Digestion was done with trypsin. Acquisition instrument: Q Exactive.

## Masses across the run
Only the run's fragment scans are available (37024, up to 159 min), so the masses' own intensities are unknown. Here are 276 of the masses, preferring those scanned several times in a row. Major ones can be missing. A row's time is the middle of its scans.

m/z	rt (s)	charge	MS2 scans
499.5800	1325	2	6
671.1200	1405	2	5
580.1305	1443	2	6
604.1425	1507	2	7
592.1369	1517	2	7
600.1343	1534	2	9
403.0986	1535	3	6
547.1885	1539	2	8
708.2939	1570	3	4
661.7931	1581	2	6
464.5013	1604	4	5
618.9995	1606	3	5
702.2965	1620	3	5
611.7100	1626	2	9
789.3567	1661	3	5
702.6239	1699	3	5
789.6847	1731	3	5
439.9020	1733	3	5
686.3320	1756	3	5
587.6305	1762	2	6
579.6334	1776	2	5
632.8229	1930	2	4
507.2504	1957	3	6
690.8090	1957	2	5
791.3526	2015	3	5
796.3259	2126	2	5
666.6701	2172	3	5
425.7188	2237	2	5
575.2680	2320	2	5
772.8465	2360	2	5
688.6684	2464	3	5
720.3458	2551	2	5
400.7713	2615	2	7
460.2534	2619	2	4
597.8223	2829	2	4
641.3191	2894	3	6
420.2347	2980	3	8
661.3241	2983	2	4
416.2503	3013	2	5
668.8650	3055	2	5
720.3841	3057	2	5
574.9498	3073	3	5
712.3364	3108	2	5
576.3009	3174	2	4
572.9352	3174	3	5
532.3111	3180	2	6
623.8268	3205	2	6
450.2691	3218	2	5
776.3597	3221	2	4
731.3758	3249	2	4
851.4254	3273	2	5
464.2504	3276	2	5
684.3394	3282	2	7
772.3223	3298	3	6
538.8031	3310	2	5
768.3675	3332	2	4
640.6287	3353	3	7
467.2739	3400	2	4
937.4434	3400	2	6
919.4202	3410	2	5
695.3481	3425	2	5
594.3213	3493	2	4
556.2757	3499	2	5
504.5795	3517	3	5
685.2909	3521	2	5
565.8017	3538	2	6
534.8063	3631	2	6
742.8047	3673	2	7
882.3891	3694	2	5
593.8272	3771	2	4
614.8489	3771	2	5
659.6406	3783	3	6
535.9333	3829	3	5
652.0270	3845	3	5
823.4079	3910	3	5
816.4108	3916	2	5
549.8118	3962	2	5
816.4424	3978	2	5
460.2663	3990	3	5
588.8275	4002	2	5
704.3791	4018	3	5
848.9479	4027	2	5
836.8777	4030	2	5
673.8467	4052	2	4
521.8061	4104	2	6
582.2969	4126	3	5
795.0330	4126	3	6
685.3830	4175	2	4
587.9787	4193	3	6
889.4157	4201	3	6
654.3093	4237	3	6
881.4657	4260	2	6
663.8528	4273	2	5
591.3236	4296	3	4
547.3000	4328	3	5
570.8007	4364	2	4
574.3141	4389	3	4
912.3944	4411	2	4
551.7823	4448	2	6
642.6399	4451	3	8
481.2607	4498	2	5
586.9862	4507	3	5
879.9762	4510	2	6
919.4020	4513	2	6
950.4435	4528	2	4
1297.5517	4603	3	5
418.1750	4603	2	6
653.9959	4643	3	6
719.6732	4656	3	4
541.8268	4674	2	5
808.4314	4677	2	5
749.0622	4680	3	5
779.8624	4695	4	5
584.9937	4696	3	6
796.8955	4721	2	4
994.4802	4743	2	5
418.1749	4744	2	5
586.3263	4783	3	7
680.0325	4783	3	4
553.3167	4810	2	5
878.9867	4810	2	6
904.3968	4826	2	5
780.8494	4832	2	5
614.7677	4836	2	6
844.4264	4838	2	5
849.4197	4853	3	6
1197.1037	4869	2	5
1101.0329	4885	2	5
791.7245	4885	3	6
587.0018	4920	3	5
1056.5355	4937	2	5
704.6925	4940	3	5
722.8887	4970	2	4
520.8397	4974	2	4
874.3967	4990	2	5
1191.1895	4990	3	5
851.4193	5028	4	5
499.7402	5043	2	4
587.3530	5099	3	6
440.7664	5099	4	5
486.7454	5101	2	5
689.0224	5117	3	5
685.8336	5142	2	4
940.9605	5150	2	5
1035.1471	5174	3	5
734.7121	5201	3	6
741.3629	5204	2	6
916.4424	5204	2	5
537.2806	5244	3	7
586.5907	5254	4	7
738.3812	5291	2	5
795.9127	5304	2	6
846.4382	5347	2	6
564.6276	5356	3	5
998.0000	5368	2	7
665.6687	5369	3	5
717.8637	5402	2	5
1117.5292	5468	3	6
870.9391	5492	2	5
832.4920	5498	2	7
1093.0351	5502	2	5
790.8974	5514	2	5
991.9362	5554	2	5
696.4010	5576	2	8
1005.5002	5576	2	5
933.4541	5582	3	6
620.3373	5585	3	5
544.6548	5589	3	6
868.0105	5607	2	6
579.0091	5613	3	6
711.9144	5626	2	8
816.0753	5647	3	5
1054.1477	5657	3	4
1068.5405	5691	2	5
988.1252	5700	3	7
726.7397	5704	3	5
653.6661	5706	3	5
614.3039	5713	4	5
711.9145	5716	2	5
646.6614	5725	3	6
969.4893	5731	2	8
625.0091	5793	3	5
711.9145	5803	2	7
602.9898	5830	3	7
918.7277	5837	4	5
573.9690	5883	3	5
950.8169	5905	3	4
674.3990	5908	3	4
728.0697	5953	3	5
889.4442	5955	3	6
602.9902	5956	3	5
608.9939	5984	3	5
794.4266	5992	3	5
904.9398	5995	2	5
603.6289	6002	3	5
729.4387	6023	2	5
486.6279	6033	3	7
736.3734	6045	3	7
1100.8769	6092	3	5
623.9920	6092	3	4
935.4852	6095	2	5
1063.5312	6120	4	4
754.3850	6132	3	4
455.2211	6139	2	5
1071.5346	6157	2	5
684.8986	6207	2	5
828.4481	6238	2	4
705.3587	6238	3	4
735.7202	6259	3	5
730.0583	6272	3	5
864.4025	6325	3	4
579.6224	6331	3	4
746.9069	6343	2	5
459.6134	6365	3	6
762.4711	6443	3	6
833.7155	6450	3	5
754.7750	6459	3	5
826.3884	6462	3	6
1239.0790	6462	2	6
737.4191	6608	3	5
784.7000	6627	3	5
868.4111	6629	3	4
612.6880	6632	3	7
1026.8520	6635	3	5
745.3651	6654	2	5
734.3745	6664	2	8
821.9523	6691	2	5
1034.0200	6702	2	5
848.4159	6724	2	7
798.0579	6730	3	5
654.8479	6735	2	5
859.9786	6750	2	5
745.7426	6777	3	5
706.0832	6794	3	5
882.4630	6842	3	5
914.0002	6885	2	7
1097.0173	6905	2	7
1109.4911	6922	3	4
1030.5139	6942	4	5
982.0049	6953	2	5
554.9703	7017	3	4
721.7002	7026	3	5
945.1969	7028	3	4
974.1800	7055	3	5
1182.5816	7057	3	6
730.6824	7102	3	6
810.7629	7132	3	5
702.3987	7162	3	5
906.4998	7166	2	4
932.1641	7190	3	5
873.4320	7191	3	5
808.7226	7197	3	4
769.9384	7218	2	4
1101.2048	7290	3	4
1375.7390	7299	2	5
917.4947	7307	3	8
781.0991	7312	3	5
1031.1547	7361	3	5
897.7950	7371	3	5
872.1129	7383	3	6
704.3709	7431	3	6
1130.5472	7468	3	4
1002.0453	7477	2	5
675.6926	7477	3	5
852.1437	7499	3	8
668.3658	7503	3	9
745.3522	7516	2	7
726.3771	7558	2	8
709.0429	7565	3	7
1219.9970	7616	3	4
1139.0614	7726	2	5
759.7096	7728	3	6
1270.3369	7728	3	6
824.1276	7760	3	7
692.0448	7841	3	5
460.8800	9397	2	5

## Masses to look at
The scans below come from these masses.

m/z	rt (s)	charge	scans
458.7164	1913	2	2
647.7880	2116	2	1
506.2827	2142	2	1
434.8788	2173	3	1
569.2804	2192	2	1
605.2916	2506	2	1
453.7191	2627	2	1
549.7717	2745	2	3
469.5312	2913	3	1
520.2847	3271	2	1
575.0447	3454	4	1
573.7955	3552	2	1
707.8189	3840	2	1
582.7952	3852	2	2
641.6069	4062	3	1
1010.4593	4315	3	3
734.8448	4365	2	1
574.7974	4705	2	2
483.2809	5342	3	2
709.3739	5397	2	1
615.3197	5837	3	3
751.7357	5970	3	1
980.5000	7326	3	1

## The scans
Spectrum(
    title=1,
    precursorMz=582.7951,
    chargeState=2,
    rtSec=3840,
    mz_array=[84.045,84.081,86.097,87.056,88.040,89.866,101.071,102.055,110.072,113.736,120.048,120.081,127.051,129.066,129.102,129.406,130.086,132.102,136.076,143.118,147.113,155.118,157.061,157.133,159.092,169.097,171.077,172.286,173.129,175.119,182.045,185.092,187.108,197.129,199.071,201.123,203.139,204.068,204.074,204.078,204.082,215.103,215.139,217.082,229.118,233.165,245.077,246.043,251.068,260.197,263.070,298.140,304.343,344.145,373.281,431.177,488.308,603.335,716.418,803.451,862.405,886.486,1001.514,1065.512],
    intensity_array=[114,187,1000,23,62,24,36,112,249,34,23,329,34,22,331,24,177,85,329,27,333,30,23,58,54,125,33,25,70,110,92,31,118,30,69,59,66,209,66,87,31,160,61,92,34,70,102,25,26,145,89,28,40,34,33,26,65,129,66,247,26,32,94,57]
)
Best match: VDM[+15.9949]SLDDIIK
Probability correct: 99%
Peak annotations:
m/z 86.10: imm. L/I
m/z 147.11: y1
m/z 129.10: y1-H2O
m/z 803.45: y7
m/z 84.08: imm. K-NH3
m/z 130.09: y1-NH3
m/z 215.10: b2
m/z 260.20: y2
m/z 603.34: y5
m/z 187.11: a2
m/z 1001.51: y9-CH4SO
m/z 716.42: y6
m/z 488.31: y4
m/z 88.04: imm. D
m/z 1065.51: y9
m/z 344.15: int(LDD)
m/z 373.28: y3
m/z 886.49: y8-CH4SO
m/z 298.14: b3-CH4SO
m/z 431.18: int(SLDD)

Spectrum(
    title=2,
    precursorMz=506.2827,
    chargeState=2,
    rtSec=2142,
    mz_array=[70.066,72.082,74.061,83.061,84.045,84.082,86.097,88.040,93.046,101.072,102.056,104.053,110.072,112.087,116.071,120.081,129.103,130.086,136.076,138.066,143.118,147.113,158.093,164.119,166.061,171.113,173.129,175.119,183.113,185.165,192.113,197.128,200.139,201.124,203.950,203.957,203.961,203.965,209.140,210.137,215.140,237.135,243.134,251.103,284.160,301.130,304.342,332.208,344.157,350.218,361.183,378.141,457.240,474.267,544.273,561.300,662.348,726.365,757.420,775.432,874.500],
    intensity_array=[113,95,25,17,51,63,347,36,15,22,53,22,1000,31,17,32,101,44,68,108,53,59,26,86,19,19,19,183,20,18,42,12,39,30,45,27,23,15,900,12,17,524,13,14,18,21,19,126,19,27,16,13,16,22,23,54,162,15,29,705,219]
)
Best match: HVLTSLGER
Probability correct: 99%
Peak annotations:
m/z 110.07: imm. H
m/z 209.14: a2
m/z 775.43: y7
m/z 237.14: b2
m/z 86.10: imm. L/I
m/z 874.50: y8
m/z 175.12: y1
m/z 662.35: y6
m/z 332.21: b3-H2O
m/z 72.08: imm. V
m/z 561.30: y5
m/z 102.06: imm. E
m/z 143.12: int(LG-CO)
m/z 84.05: imm. E-H2O
m/z 112.09: imm. R-NH3
m/z 201.12: int(SL)
m/z 757.42: y7-H2O
m/z 350.22: b3
m/z 158.09: y1-NH3
m/z 74.06: imm. T
m/z 544.27: y5-NH3
m/z 474.27: y4
m/z 183.11: int(SL-H2O)
m/z 344.16: y3-NH3
m/z 173.13: int(SL-CO)
m/z 171.11: int(LG)
m/z 215.14: int(LT)
m/z 361.18: y3
m/z 457.24: y4-NH3
m/z 197.13: int(LT-H2O)

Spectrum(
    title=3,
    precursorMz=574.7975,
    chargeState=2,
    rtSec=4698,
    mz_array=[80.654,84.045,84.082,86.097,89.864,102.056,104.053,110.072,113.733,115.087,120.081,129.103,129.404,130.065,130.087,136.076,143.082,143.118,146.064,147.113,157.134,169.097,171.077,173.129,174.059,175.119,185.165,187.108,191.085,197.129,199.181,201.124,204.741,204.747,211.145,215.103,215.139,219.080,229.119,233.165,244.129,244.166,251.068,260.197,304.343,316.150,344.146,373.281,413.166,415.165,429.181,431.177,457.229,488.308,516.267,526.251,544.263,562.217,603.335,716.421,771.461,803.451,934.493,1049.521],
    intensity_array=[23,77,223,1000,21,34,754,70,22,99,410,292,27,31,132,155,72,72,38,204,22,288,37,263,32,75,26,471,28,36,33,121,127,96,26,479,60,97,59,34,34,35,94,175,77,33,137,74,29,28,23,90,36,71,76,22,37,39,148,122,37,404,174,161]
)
Compared with scan 1, this peptide measures about 16.00 Da lighter. The peaks in common include that scan's b2, y1, y2, y3, y4, y5, y6 and y7. Moved by the same mass: scan 1's y9 to 1049.52.
Best match: VDMSLDDIIK
Probability correct: 99%
Peak annotations:
m/z 86.10: imm. L/I
m/z 104.05: imm. M
m/z 215.10: b2
m/z 187.11: a2
m/z 803.45: y7
m/z 129.10: y1-H2O
m/z 173.13: int(SL-CO)
m/z 84.08: imm. K-NH3
m/z 147.11: y1
m/z 260.20: y2
m/z 934.49: y8
m/z 1049.52: y9
m/z 603.34: y5
m/z 344.15: int(LDD)
m/z 130.09: y1-NH3
m/z 716.42: y6
m/z 201.12: int(SL)
m/z 219.08: int(MS)
m/z 431.18: int(SLDD)
m/z 373.28: y3
m/z 488.31: y4
m/z 229.12: int(LD)
m/z 457.23: int(LDDI)
m/z 316.15: int(SLD)
m/z 415.17: b4-H2O
m/z 191.09: int(MS-CO)

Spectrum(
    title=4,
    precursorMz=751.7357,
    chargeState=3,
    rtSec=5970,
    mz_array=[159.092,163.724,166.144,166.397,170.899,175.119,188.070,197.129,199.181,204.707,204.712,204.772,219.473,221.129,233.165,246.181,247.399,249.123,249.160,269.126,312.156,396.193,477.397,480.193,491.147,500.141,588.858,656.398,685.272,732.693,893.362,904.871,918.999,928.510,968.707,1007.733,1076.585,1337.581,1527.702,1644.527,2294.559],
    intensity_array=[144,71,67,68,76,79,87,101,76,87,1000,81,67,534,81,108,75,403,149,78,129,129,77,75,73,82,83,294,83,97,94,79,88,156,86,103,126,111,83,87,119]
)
Best match: TFFIGGVAGAASVFGNTPVDVVK
Probability correct: 90%
Peak annotations:
m/z 221.13: a2
m/z 249.12: b2
m/z 656.40: y6
m/z 928.51: y9
m/z 396.19: b3
m/z 312.16: int(PVD)
m/z 1076.59: y22++
m/z 246.18: y2

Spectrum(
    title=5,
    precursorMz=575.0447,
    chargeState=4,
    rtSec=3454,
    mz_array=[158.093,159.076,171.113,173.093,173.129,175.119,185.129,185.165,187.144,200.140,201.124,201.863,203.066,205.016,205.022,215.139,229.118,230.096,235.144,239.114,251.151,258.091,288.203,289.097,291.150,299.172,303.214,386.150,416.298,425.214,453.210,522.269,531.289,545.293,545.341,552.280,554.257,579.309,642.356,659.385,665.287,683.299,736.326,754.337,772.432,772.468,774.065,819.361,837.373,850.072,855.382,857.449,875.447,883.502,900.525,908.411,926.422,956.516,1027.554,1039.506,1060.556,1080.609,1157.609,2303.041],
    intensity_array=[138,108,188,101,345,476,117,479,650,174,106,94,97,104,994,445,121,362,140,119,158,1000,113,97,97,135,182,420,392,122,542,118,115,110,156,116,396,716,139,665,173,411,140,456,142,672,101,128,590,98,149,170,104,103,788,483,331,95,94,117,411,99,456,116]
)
Best match: SDIHTEATALTPC[+57.0215]QLNEIRK
Probability correct: 99%
Peak annotations:
m/z 258.09: int(PC[+57.0215])
m/z 900.53: y7
m/z 579.31: y9++
m/z 772.47: y6
m/z 659.39: y5
m/z 187.14: int(LT-CO)
m/z 837.37: b8-H2O
m/z 453.21: b4
m/z 908.41: b9-H2O
m/z 1157.61: y9
m/z 754.34: b7
m/z 215.14: int(LT)
m/z 386.15: int(PC[+57.0215]Q)
m/z 683.30: b6
m/z 1060.56: y8
m/z 554.26: b5
m/z 416.30: y3
m/z 230.10: int(PC[+57.0215]-CO)
m/z 926.42: b9
m/z 303.21: y2
m/z 200.14: y3-NH3++
m/z 665.29: b6-H2O
m/z 251.15: int(IH)
m/z 545.34: y4
m/z 855.38: b8
m/z 736.33: b7-H2O
m/z 642.36: y5-NH3
m/z 425.21: a4
m/z 229.12: int(DI)
m/z 239.11: int(HT)
m/z 522.27: y8-NH3++
m/z 185.13: int(AL)
m/z 1039.51: b10
m/z 201.12: int(DI-CO)
m/z 883.50: y7-NH3
m/z 173.09: int(AT)
m/z 289.10: int(C[+57.0215]Q)
m/z 203.07: b2

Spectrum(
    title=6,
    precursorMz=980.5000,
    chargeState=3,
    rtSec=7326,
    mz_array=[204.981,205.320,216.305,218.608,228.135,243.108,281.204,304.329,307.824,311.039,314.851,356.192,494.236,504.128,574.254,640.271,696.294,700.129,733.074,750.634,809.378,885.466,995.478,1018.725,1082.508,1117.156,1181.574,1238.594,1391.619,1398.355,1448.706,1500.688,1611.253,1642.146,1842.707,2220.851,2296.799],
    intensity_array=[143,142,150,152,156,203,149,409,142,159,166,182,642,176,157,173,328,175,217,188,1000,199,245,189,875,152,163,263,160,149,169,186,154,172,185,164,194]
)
Best match: AGNILLATDGTVQLADFGVSSVISDFGDR as its M+1 isotope
Probability correct: 90%
Peak annotations:
m/z 809.38: y7
m/z 1082.51: y10
m/z 494.24: y4
m/z 696.29: y6
m/z 1238.59: y12
m/z 995.48: y9
m/z 243.11: b3
m/z 1500.69: y14
m/z 356.19: b4
m/z 1181.57: y11
m/z 228.14: int(NI)

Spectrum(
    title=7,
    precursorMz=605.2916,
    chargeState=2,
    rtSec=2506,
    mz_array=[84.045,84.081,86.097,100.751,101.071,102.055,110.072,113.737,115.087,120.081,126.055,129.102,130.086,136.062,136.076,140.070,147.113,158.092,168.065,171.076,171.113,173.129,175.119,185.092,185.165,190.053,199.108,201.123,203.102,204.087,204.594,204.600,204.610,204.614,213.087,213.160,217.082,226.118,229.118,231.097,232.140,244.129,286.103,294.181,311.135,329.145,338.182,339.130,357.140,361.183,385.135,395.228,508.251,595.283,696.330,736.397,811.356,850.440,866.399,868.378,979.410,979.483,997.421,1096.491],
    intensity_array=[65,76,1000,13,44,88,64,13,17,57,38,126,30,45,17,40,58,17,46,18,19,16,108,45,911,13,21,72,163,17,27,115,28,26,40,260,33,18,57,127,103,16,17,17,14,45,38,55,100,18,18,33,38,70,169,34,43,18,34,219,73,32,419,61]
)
Best match: IVEGDTSFEGR
Probability correct: 99%
Peak annotations:
m/z 86.10: imm. L/I
m/z 185.17: a2
m/z 997.42: y9
m/z 213.16: b2
m/z 868.38: y8
m/z 696.33: y6
m/z 175.12: y1
m/z 232.14: y2
m/z 102.06: imm. E
m/z 979.41: y9-H2O
m/z 201.12: int(VE-CO)
m/z 595.28: y5
m/z 84.05: imm. E-H2O
m/z 1096.49: y10
m/z 120.08: imm. F
m/z 229.12: int(VE)
m/z 811.36: y7
m/z 508.25: y4
m/z 217.08: int(DT)
m/z 361.18: y3
m/z 158.09: y1-NH3

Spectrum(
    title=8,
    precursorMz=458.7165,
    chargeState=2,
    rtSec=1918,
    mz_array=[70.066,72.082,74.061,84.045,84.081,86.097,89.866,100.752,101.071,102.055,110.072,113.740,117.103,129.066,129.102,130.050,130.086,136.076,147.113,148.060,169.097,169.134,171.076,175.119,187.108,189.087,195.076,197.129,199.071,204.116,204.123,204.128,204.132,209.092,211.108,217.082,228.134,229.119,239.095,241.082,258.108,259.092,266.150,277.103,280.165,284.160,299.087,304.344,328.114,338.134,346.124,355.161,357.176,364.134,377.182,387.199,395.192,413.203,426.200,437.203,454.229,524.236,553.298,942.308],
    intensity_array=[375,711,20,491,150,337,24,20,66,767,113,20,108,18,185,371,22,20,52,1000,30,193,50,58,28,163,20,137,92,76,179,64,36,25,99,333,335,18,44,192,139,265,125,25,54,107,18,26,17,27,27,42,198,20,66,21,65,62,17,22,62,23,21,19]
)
Best match: none found

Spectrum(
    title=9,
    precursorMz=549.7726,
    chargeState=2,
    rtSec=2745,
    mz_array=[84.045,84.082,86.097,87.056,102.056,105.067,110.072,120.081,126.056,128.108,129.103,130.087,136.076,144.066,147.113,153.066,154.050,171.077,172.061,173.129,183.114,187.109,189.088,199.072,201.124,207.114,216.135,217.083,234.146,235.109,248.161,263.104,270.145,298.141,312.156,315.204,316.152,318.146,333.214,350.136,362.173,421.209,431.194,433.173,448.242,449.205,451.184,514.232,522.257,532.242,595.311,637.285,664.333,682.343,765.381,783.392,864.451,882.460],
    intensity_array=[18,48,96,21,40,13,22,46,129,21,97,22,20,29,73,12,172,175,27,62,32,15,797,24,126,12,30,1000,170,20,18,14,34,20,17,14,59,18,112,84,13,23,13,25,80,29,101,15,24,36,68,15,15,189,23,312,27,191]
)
Best match: SEVTSFDVSK
Probability correct: 90%
Peak annotations:
m/z 217.08: b2
m/z 189.09: a2
m/z 783.39: y7
m/z 882.46: y8
m/z 682.34: y6
m/z 234.15: y2
m/z 201.12: int(VT)
m/z 333.21: y3
m/z 451.18: int(TSFD)
m/z 129.10: y1-H2O
m/z 350.14: int(SFD)
m/z 448.24: y4
m/z 147.11: y1
m/z 595.31: y5
m/z 173.13: int(VT-CO)
m/z 316.15: b3
m/z 84.08: imm. K-NH3
m/z 120.08: imm. F
m/z 102.06: imm. E
m/z 183.11: int(VT-H2O)
m/z 216.14: y2-H2O
m/z 449.21: int(SFDV)
m/z 864.45: y8-H2O
m/z 199.07: b2-H2O
m/z 765.38: y7-H2O
m/z 130.09: y1-NH3
m/z 298.14: b3-H2O
m/z 235.11: int(SF)
m/z 84.05: imm. E-H2O
m/z 187.11: int(VS)
m/z 664.33: y6-H2O
m/z 315.20: y3-H2O
m/z 263.10: int(FD)
m/z 362.17: int(FDV)
m/z 207.11: int(SF-CO)

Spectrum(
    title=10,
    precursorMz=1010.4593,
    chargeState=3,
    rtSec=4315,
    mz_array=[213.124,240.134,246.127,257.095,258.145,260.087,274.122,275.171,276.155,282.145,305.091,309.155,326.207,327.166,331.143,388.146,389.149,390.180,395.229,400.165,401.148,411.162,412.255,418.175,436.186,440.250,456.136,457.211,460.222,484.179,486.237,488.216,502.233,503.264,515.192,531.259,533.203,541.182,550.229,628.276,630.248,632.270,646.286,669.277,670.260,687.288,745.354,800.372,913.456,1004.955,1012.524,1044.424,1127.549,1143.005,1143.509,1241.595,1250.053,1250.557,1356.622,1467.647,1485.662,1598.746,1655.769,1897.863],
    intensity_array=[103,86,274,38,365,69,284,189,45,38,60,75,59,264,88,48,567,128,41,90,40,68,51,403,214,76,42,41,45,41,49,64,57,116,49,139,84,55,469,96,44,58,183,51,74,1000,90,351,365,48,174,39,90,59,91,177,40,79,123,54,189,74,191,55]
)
Best match: SGLC[+57.0215]LDVSGDQGGQGLEDNDVLIHNC[+57.0215]EK
Probability correct: 99%
Peak annotations:
m/z 687.29: y5
m/z 389.15: int(C[+57.0215]LD)
m/z 550.23: y4
m/z 418.18: b4
m/z 913.46: y7
m/z 258.15: b3
m/z 800.37: y6
m/z 274.12: int(LC[+57.0215])
m/z 246.13: int(LC[+57.0215]-CO)
m/z 436.19: y3
m/z 1655.77: y14
m/z 1485.66: y12
m/z 646.29: b6
m/z 1241.60: y10
m/z 1012.52: y8
m/z 531.26: b5
m/z 390.18: a4
m/z 1356.62: y11
m/z 503.26: a5
m/z 628.28: b6-H2O
m/z 1143.51: y21++ M+1
m/z 400.17: b4-H2O
m/z 745.35: b7
m/z 1127.55: y9
m/z 331.14: int(GLC[+57.0215])
m/z 240.13: b3-H2O
m/z 533.20: y4-NH3
m/z 1250.56: y23++ M+1
m/z 1598.75: y13
m/z 670.26: y5-NH3
m/z 260.09: int(SGD)
m/z 488.22: int(C[+57.0215]LDV)
m/z 1143.01: y21++
m/z 502.23: int(LC[+57.0215]LD)
m/z 541.18: int(HNC[+57.0215]E)
m/z 1897.86: y17
m/z 1467.65: y12-H2O
m/z 669.28: y5-H2O
m/z 1004.96: y18-NH3++
m/z 388.15: int(SGDQ)
m/z 276.16: y2
m/z 1250.05: y23++

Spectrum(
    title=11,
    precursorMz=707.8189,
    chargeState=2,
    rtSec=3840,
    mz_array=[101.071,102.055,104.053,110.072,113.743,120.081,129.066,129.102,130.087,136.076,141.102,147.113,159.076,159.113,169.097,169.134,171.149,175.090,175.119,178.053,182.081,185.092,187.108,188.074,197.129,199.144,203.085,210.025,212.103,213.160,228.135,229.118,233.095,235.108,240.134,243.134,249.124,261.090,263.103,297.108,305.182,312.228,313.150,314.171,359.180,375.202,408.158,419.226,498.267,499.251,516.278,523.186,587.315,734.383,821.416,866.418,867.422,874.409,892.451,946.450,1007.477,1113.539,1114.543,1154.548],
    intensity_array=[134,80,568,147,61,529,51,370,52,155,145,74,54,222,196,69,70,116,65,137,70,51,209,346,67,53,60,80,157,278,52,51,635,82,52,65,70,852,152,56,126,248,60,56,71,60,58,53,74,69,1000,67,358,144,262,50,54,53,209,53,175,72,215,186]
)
Best match: MEFDASFAPNTGK
Probability correct: 99%
Peak annotations:
m/z 516.28: y5
m/z 261.09: b2
m/z 233.10: a2
m/z 104.05: imm. M
m/z 120.08: imm. F
m/z 129.10: y1-H2O
m/z 587.32: y6
m/z 821.42: y8
m/z 187.11: y2-NH3
m/z 892.45: y9
m/z 169.10: int(AP)
m/z 1154.55: y11
m/z 1007.48: y10
m/z 212.10: int(PN)
m/z 263.10: int(FD)
m/z 141.10: int(AP-CO)
m/z 734.38: y7
m/z 305.18: y3
m/z 235.11: int(SF)
m/z 102.06: imm. E
m/z 147.11: y1
m/z 498.27: y5-H2O
m/z 359.18: y7-NH3++
m/z 499.25: y5-NH3
m/z 523.19: b4
m/z 313.15: int(PNT)
m/z 408.16: b3
m/z 159.08: int(AS)
m/z 419.23: y4
m/z 130.09: y1-NH3

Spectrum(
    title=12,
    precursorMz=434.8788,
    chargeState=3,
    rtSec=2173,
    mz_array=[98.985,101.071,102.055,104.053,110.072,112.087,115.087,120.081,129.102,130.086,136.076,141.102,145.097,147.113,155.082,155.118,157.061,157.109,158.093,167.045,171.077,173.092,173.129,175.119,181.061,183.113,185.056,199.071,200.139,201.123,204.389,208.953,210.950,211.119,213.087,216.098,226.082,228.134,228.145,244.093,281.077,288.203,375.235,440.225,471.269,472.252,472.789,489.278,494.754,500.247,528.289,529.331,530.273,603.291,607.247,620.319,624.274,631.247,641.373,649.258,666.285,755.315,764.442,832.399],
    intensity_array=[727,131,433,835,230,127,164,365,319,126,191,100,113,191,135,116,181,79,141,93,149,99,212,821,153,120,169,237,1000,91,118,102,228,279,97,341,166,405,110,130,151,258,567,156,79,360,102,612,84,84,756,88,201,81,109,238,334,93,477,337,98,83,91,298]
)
Best match: NEARPDMNSLR
Probability correct: 99%
Peak annotations:
m/z 104.05: imm. M
m/z 175.12: y1
m/z 489.28: y4
m/z 375.24: y3
m/z 102.06: imm. E
m/z 472.25: y4-NH3
m/z 216.10: a2
m/z 832.40: y7
m/z 288.20: y2
m/z 620.32: y5
m/z 530.27: y9++
m/z 226.08: b2-H2O
m/z 440.23: int(ARPD)
m/z 158.09: y1-NH3
m/z 244.09: b2
m/z 112.09: imm. R-NH3
m/z 666.29: b6-NH3
m/z 494.75: y8++
m/z 603.29: y5-NH3
m/z 157.11: y1-H2O
m/z 471.27: y4-H2O

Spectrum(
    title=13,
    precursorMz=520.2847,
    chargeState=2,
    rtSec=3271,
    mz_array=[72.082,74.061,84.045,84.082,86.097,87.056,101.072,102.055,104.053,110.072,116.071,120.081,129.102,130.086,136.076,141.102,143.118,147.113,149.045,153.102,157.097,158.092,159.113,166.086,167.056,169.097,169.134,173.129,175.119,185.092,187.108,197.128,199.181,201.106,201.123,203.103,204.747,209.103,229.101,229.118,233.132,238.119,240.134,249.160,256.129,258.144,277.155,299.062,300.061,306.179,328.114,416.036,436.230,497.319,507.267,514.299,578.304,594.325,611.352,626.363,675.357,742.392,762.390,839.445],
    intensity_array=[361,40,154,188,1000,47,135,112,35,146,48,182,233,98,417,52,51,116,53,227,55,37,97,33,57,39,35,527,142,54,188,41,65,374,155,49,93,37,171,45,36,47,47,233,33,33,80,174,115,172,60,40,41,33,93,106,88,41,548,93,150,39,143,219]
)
Best match: TVPMPPIER
Probability correct: 99%
Peak annotations:
m/z 86.10: imm. L/I
m/z 611.35: y5
m/z 173.13: a2
m/z 72.08: imm. V
m/z 839.45: y7
m/z 306.18: y5++
m/z 201.12: b2
m/z 84.05: imm. E-H2O
m/z 175.12: y1
m/z 102.06: imm. E
m/z 514.30: y4
m/z 594.33: y5-NH3
m/z 74.06: a1
m/z 742.39: y6
m/z 158.09: y1-NH3
m/z 104.05: imm. M

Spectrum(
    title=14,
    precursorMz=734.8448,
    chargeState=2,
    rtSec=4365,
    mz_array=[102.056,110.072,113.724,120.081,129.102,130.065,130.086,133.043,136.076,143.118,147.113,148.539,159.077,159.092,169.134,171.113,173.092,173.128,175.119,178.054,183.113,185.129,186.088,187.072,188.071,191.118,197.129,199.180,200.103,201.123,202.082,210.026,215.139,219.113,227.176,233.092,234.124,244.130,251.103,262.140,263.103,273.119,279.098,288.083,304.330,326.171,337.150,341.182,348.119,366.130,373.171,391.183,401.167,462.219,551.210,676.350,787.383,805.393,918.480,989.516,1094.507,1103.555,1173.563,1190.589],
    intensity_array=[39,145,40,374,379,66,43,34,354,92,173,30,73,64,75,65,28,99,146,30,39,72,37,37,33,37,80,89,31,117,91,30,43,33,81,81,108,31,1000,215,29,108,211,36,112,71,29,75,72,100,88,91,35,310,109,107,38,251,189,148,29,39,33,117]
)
Best match: DYSNALETIAEDK
Probability correct: 99%
Peak annotations:
m/z 251.10: a2
m/z 129.10: y1-H2O
m/z 136.08: imm. Y
m/z 462.22: y4
m/z 805.39: y7
m/z 262.14: y2
m/z 279.10: b2
m/z 918.48: y8
m/z 147.11: y1
m/z 989.52: y9
m/z 1190.59: y11
m/z 551.21: b5
m/z 273.12: int(SNA)
m/z 676.35: y6
m/z 366.13: b3
m/z 391.18: y3
m/z 202.08: int(SN)
m/z 373.17: y3-H2O
m/z 197.13: int(TI-H2O)
m/z 185.13: int(AL)
m/z 348.12: b3-H2O
m/z 130.09: y1-NH3
m/z 215.14: int(TI)
m/z 1103.56: y10
m/z 102.06: imm. E
m/z 787.38: y7-H2O
m/z 186.09: int(NA)
m/z 1173.56: y11-NH3
m/z 244.13: y2-H2O

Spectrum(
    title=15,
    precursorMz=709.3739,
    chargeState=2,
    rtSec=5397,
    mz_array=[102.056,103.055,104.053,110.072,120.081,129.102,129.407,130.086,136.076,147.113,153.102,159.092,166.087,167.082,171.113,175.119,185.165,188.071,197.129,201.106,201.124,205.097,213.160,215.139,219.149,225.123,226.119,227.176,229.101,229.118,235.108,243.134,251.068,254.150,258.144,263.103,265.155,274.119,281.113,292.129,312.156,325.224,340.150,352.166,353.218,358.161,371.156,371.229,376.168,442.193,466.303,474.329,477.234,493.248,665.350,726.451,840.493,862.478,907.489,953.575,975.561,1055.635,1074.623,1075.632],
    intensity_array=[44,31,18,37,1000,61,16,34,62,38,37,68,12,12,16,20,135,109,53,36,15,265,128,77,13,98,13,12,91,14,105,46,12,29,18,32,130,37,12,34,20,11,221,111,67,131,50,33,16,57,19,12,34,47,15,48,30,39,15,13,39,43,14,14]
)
Best match: unidentified

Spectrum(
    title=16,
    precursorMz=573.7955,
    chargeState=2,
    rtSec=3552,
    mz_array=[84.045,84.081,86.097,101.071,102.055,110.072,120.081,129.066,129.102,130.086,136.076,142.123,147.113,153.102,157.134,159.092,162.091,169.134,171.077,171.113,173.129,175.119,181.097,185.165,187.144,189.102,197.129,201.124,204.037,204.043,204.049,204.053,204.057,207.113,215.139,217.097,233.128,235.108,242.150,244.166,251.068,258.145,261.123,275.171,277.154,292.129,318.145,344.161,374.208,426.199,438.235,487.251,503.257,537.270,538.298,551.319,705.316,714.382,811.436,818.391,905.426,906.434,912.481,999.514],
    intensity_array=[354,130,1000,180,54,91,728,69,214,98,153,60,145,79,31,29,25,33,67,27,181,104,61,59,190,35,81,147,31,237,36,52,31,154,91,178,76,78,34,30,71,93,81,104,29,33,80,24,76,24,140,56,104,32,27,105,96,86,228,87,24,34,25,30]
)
Best match: FSTPYLYQK
Probability correct: 99%
Peak annotations:
m/z 86.10: imm. L/I
m/z 120.08: imm. F
m/z 84.05: imm. Q-NH3
m/z 811.44: y6
m/z 129.10: y1-H2O
m/z 101.07: imm. Q
m/z 217.10: b2-H2O
m/z 207.11: a2
m/z 136.08: imm. Y
m/z 147.11: y1
m/z 438.24: y3
m/z 84.08: imm. K-NH3
m/z 551.32: y4
m/z 275.17: y2
m/z 130.09: y1-NH3
m/z 258.15: y2-NH3
m/z 714.38: y5
m/z 261.12: int(PY)
m/z 318.15: b3-H2O
m/z 235.11: b2
m/z 233.13: int(PY-CO)
m/z 374.21: int(PYL)
m/z 292.13: int(YQ)
m/z 537.27: int(PYLY)
m/z 999.51: y8
m/z 277.15: int(YL)
m/z 912.48: y7

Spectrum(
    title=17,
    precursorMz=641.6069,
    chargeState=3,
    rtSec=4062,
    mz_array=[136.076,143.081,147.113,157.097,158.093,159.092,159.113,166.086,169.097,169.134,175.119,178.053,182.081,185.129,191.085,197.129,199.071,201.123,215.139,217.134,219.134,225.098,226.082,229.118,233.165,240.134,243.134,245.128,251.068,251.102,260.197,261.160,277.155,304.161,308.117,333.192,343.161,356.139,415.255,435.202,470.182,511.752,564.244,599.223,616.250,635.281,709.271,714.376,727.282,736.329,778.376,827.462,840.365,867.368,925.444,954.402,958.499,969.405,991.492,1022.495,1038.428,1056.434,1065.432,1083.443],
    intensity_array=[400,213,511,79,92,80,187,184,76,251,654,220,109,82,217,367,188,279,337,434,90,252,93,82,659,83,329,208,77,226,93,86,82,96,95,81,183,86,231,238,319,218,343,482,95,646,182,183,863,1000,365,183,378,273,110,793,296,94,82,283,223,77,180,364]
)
Best match: HSMNEQLESMTAEMER
Probability correct: 99%
Peak annotations:
m/z 736.33: y6
m/z 727.28: b6
m/z 954.40: y8
m/z 175.12: y1
m/z 635.28: y5
m/z 599.22: b5
m/z 840.37: b7
m/z 1083.44: y9
m/z 564.24: y4
m/z 215.14: int(LE-CO)
m/z 243.13: int(LE)
m/z 470.18: b4
m/z 867.37: y7
m/z 225.10: b2
m/z 435.20: y3
m/z 1038.43: b9-H2O
m/z 709.27: b6-H2O
m/z 1065.43: y9-H2O
m/z 304.16: y2
m/z 969.41: b8
m/z 158.09: y1-NH3
m/z 356.14: b3
m/z 1056.43: b9

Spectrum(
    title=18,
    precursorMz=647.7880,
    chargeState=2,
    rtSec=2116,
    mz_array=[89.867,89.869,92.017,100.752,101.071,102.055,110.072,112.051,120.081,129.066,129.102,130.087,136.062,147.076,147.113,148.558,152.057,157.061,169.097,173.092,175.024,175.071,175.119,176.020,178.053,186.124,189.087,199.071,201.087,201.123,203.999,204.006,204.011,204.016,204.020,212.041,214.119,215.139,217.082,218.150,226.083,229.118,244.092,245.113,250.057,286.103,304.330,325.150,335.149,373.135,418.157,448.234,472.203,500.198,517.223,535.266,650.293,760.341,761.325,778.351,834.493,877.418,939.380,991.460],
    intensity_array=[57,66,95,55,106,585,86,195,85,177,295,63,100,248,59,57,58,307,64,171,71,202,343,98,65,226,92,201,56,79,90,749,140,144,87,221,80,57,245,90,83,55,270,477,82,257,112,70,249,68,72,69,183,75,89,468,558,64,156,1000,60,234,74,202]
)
Best match: SSENVQDSIC[+57.0215]R
Probability correct: 99%
Peak annotations:
m/z 778.35: y6
m/z 102.06: imm. E
m/z 650.29: y5
m/z 535.27: y4
m/z 175.12: y1
m/z 157.06: b2-H2O
m/z 244.09: int(EN)
m/z 286.10: b3-H2O
m/z 335.15: y2
m/z 147.08: a2
m/z 217.08: int(SE)
m/z 877.42: y7
m/z 186.12: int(NV-CO)
m/z 175.07: b2
m/z 991.46: y8
m/z 199.07: int(SE-H2O)
m/z 761.33: y6-NH3
m/z 101.07: imm. Q
m/z 189.09: int(SE-CO)
m/z 517.22: b5
m/z 226.08: int(EN-H2O)
m/z 214.12: int(NV)
m/z 201.12: int(SI)
m/z 500.20: b5-NH3
m/z 418.16: b4
m/z 448.23: y3
m/z 760.34: y6-H2O

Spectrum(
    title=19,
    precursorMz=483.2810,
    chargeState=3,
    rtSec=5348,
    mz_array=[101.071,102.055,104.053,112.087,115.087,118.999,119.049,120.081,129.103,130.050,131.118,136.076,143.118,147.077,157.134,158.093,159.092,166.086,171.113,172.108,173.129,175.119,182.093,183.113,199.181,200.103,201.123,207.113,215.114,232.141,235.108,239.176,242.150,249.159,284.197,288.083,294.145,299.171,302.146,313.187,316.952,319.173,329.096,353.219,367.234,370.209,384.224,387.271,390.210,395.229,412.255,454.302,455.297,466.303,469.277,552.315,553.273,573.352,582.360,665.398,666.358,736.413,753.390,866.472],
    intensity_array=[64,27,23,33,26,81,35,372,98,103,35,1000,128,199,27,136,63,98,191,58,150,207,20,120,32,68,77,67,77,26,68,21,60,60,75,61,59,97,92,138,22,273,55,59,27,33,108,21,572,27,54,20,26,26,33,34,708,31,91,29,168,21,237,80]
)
Best match: no reliable match

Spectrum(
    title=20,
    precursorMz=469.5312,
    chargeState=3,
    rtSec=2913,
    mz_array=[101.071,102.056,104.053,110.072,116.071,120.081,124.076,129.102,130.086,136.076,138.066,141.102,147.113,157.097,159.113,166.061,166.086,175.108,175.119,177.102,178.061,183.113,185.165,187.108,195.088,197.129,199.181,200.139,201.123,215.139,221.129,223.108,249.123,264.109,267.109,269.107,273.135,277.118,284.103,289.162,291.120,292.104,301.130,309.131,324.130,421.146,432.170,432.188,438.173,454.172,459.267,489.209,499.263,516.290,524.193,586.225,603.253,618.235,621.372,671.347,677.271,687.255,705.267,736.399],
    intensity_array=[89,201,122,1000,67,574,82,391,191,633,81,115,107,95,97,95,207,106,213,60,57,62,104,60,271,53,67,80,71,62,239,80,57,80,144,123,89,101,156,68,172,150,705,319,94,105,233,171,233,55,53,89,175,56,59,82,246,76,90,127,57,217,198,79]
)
Best match: YHMEGSVNGHEF
Probability correct: 99%
Peak annotations:
m/z 110.07: imm. H
m/z 301.13: b2
m/z 136.08: imm. Y
m/z 120.08: imm. F
m/z 309.13: int(NGH)
m/z 195.09: int(GH)
m/z 603.25: y5
m/z 438.17: int(NGHE)
m/z 432.17: b3
m/z 687.26: b6-H2O
m/z 166.09: y1
m/z 102.06: imm. E
m/z 705.27: b6
m/z 432.19: y3
m/z 267.11: int(HE)
m/z 269.11: int(HM)
m/z 104.05: imm. M
m/z 277.12: y2-H2O
m/z 159.11: int(SV-CO)
m/z 324.13: int(GHE)
m/z 273.14: a2
m/z 489.21: y4
m/z 586.23: y5-NH3
m/z 618.24: b5
m/z 187.11: int(SV)
m/z 677.27: a6

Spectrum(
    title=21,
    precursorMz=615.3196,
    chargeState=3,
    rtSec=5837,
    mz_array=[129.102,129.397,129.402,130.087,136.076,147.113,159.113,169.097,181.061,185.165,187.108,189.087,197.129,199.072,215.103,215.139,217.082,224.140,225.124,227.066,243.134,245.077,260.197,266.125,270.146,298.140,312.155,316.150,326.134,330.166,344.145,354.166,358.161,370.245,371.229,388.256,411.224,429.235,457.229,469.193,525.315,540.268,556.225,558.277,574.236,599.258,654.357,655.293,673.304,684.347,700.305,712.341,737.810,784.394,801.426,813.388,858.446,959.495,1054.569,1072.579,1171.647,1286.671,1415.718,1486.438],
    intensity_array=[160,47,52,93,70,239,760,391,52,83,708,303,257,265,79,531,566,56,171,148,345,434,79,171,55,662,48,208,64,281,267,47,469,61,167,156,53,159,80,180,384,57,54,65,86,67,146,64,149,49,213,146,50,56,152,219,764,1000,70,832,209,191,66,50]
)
Best match: VSELEDVLTGFEHQLK
Probability correct: 99%
Peak annotations:
m/z 959.50: y8
m/z 1072.58: y9
m/z 858.45: y7
m/z 159.11: a2
m/z 187.11: b2
m/z 298.14: b3-H2O
m/z 217.08: int(SE)
m/z 215.14: int(LT)
m/z 358.16: int(LED)
m/z 245.08: int(ED)
m/z 169.10: b2-H2O
m/z 525.32: y4
m/z 243.13: int(EL)
m/z 189.09: int(SE-CO)
m/z 330.17: int(SEL)
m/z 344.15: int(EDV)
m/z 199.07: int(SE-H2O)
m/z 197.13: int(LT-H2O)
m/z 147.11: y1
m/z 1171.65: y10
m/z 316.15: b3
m/z 1286.67: y11
m/z 266.13: int(HQ)
m/z 225.12: int(EL-H2O)
m/z 371.23: y3-NH3
m/z 129.10: y1-H2O
m/z 429.24: b4
m/z 388.26: y3
m/z 801.43: y6
m/z 673.30: b6
m/z 227.07: int(ED-H2O)
m/z 654.36: y5
m/z 130.09: y1-NH3
m/z 457.23: int(LEDV)
m/z 260.20: y2
m/z 215.10: int(DV)
m/z 1054.57: y9-H2O
m/z 1415.72: y12
m/z 558.28: b5
m/z 326.13: int(EDV-H2O)
m/z 655.29: b6-H2O
m/z 370.25: y3-H2O
m/z 540.27: b5-H2O
m/z 784.39: y6-NH3
m/z 411.22: b4-H2O
m/z 312.16: int(SEL-H2O)

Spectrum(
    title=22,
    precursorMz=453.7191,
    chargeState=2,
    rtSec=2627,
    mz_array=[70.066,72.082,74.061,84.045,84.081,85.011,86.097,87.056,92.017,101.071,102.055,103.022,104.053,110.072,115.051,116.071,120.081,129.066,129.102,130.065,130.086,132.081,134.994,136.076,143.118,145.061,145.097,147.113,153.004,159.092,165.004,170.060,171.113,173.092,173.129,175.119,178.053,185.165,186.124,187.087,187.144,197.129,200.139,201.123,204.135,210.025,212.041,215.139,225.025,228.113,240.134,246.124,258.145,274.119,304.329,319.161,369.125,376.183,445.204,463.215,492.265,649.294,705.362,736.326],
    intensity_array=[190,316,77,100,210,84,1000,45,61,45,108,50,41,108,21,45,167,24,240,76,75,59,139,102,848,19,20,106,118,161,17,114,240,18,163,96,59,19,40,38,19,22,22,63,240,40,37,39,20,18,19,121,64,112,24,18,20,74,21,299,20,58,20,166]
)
Best match: GLSWSGDGK
Probability correct: 99%
Peak annotations:
m/z 86.10: imm. L/I
m/z 143.12: a2
m/z 463.22: y5
m/z 129.10: y1-H2O
m/z 171.11: b2
m/z 204.14: y2
m/z 84.08: imm. K-NH3
m/z 736.33: y7
m/z 173.13: int(LS-CO)
m/z 159.09: imm. W
m/z 246.12: int(SW-CO)
m/z 274.12: int(SW)
m/z 147.11: y1
m/z 130.09: y1-NH3
m/z 376.18: y4
m/z 258.15: b3
m/z 201.12: int(LS)
m/z 649.29: y6
m/z 186.12: y2-H2O
m/z 445.20: parent-NH3++
m/z 240.13: b3-H2O
m/z 145.06: int(SG)
m/z 319.16: y3

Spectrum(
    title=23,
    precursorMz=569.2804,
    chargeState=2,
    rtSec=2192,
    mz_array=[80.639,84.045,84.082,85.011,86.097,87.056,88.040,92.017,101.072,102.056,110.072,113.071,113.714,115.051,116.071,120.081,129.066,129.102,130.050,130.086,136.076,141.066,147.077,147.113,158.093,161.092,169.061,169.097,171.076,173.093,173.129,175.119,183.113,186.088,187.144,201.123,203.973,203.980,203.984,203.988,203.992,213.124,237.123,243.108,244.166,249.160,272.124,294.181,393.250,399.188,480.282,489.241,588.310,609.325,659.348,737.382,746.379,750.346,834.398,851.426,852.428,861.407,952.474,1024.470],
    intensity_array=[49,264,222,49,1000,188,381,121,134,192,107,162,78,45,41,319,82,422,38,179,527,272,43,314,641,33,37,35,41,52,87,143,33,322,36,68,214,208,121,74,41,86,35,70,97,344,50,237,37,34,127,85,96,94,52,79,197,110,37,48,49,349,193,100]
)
Best match: NATNQESVFK
Probability correct: 99%
Peak annotations:
m/z 158.09: a2
m/z 129.10: y1-H2O
m/z 186.09: b2
m/z 120.08: imm. F
m/z 147.11: y1
m/z 84.05: imm. E-H2O
m/z 294.18: y2
m/z 84.08: imm. K-NH3
m/z 952.47: y8
m/z 102.06: imm. E
m/z 87.06: a1
m/z 130.09: y1-NH3
m/z 101.07: imm. Q
m/z 480.28: y4
m/z 609.33: y5
m/z 737.38: y6
m/z 852.43: y7 M+1
m/z 851.43: y7
m/z 393.25: y3
m/z 169.06: b2-NH3
m/z 834.40: y7-NH3

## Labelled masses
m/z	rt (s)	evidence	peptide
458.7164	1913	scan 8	unassigned
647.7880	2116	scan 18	SSENVQDSIC[+57.0215]R
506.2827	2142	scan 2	HVLTSLGER
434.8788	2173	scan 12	NEARPDMNSLR
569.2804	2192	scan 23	NATNQESVFK
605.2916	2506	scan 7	IVEGDTSFEGR
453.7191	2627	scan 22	GLSWSGDGK
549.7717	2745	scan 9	SEVTSFDVSK
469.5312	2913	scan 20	YHMEGSVNGHEF
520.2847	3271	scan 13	TVPMPPIER
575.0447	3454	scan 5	SDIHTEATALTPC[+57.0215]QLNEIRK
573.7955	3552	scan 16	FSTPYLYQK
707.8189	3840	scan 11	MEFDASFAPNTGK
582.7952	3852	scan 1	VDM[+15.9949]SLDDIIK
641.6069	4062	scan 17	HSMNEQLESMTAEMER
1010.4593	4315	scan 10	SGLC[+57.0215]LDVSGDQGGQGLEDNDVLIHNC[+57.0215]EK
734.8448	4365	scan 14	DYSNALETIAEDK
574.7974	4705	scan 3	VDMSLDDIIK
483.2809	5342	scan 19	unassigned
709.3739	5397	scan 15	unassigned
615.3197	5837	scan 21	VSELEDVLTGFEHQLK
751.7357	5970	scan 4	TFFIGGVAGAASVFGNTPVDVVK
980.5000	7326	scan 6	AGNILLATDGTVQLADFGVSSVISDFGDR as its M+1 isotope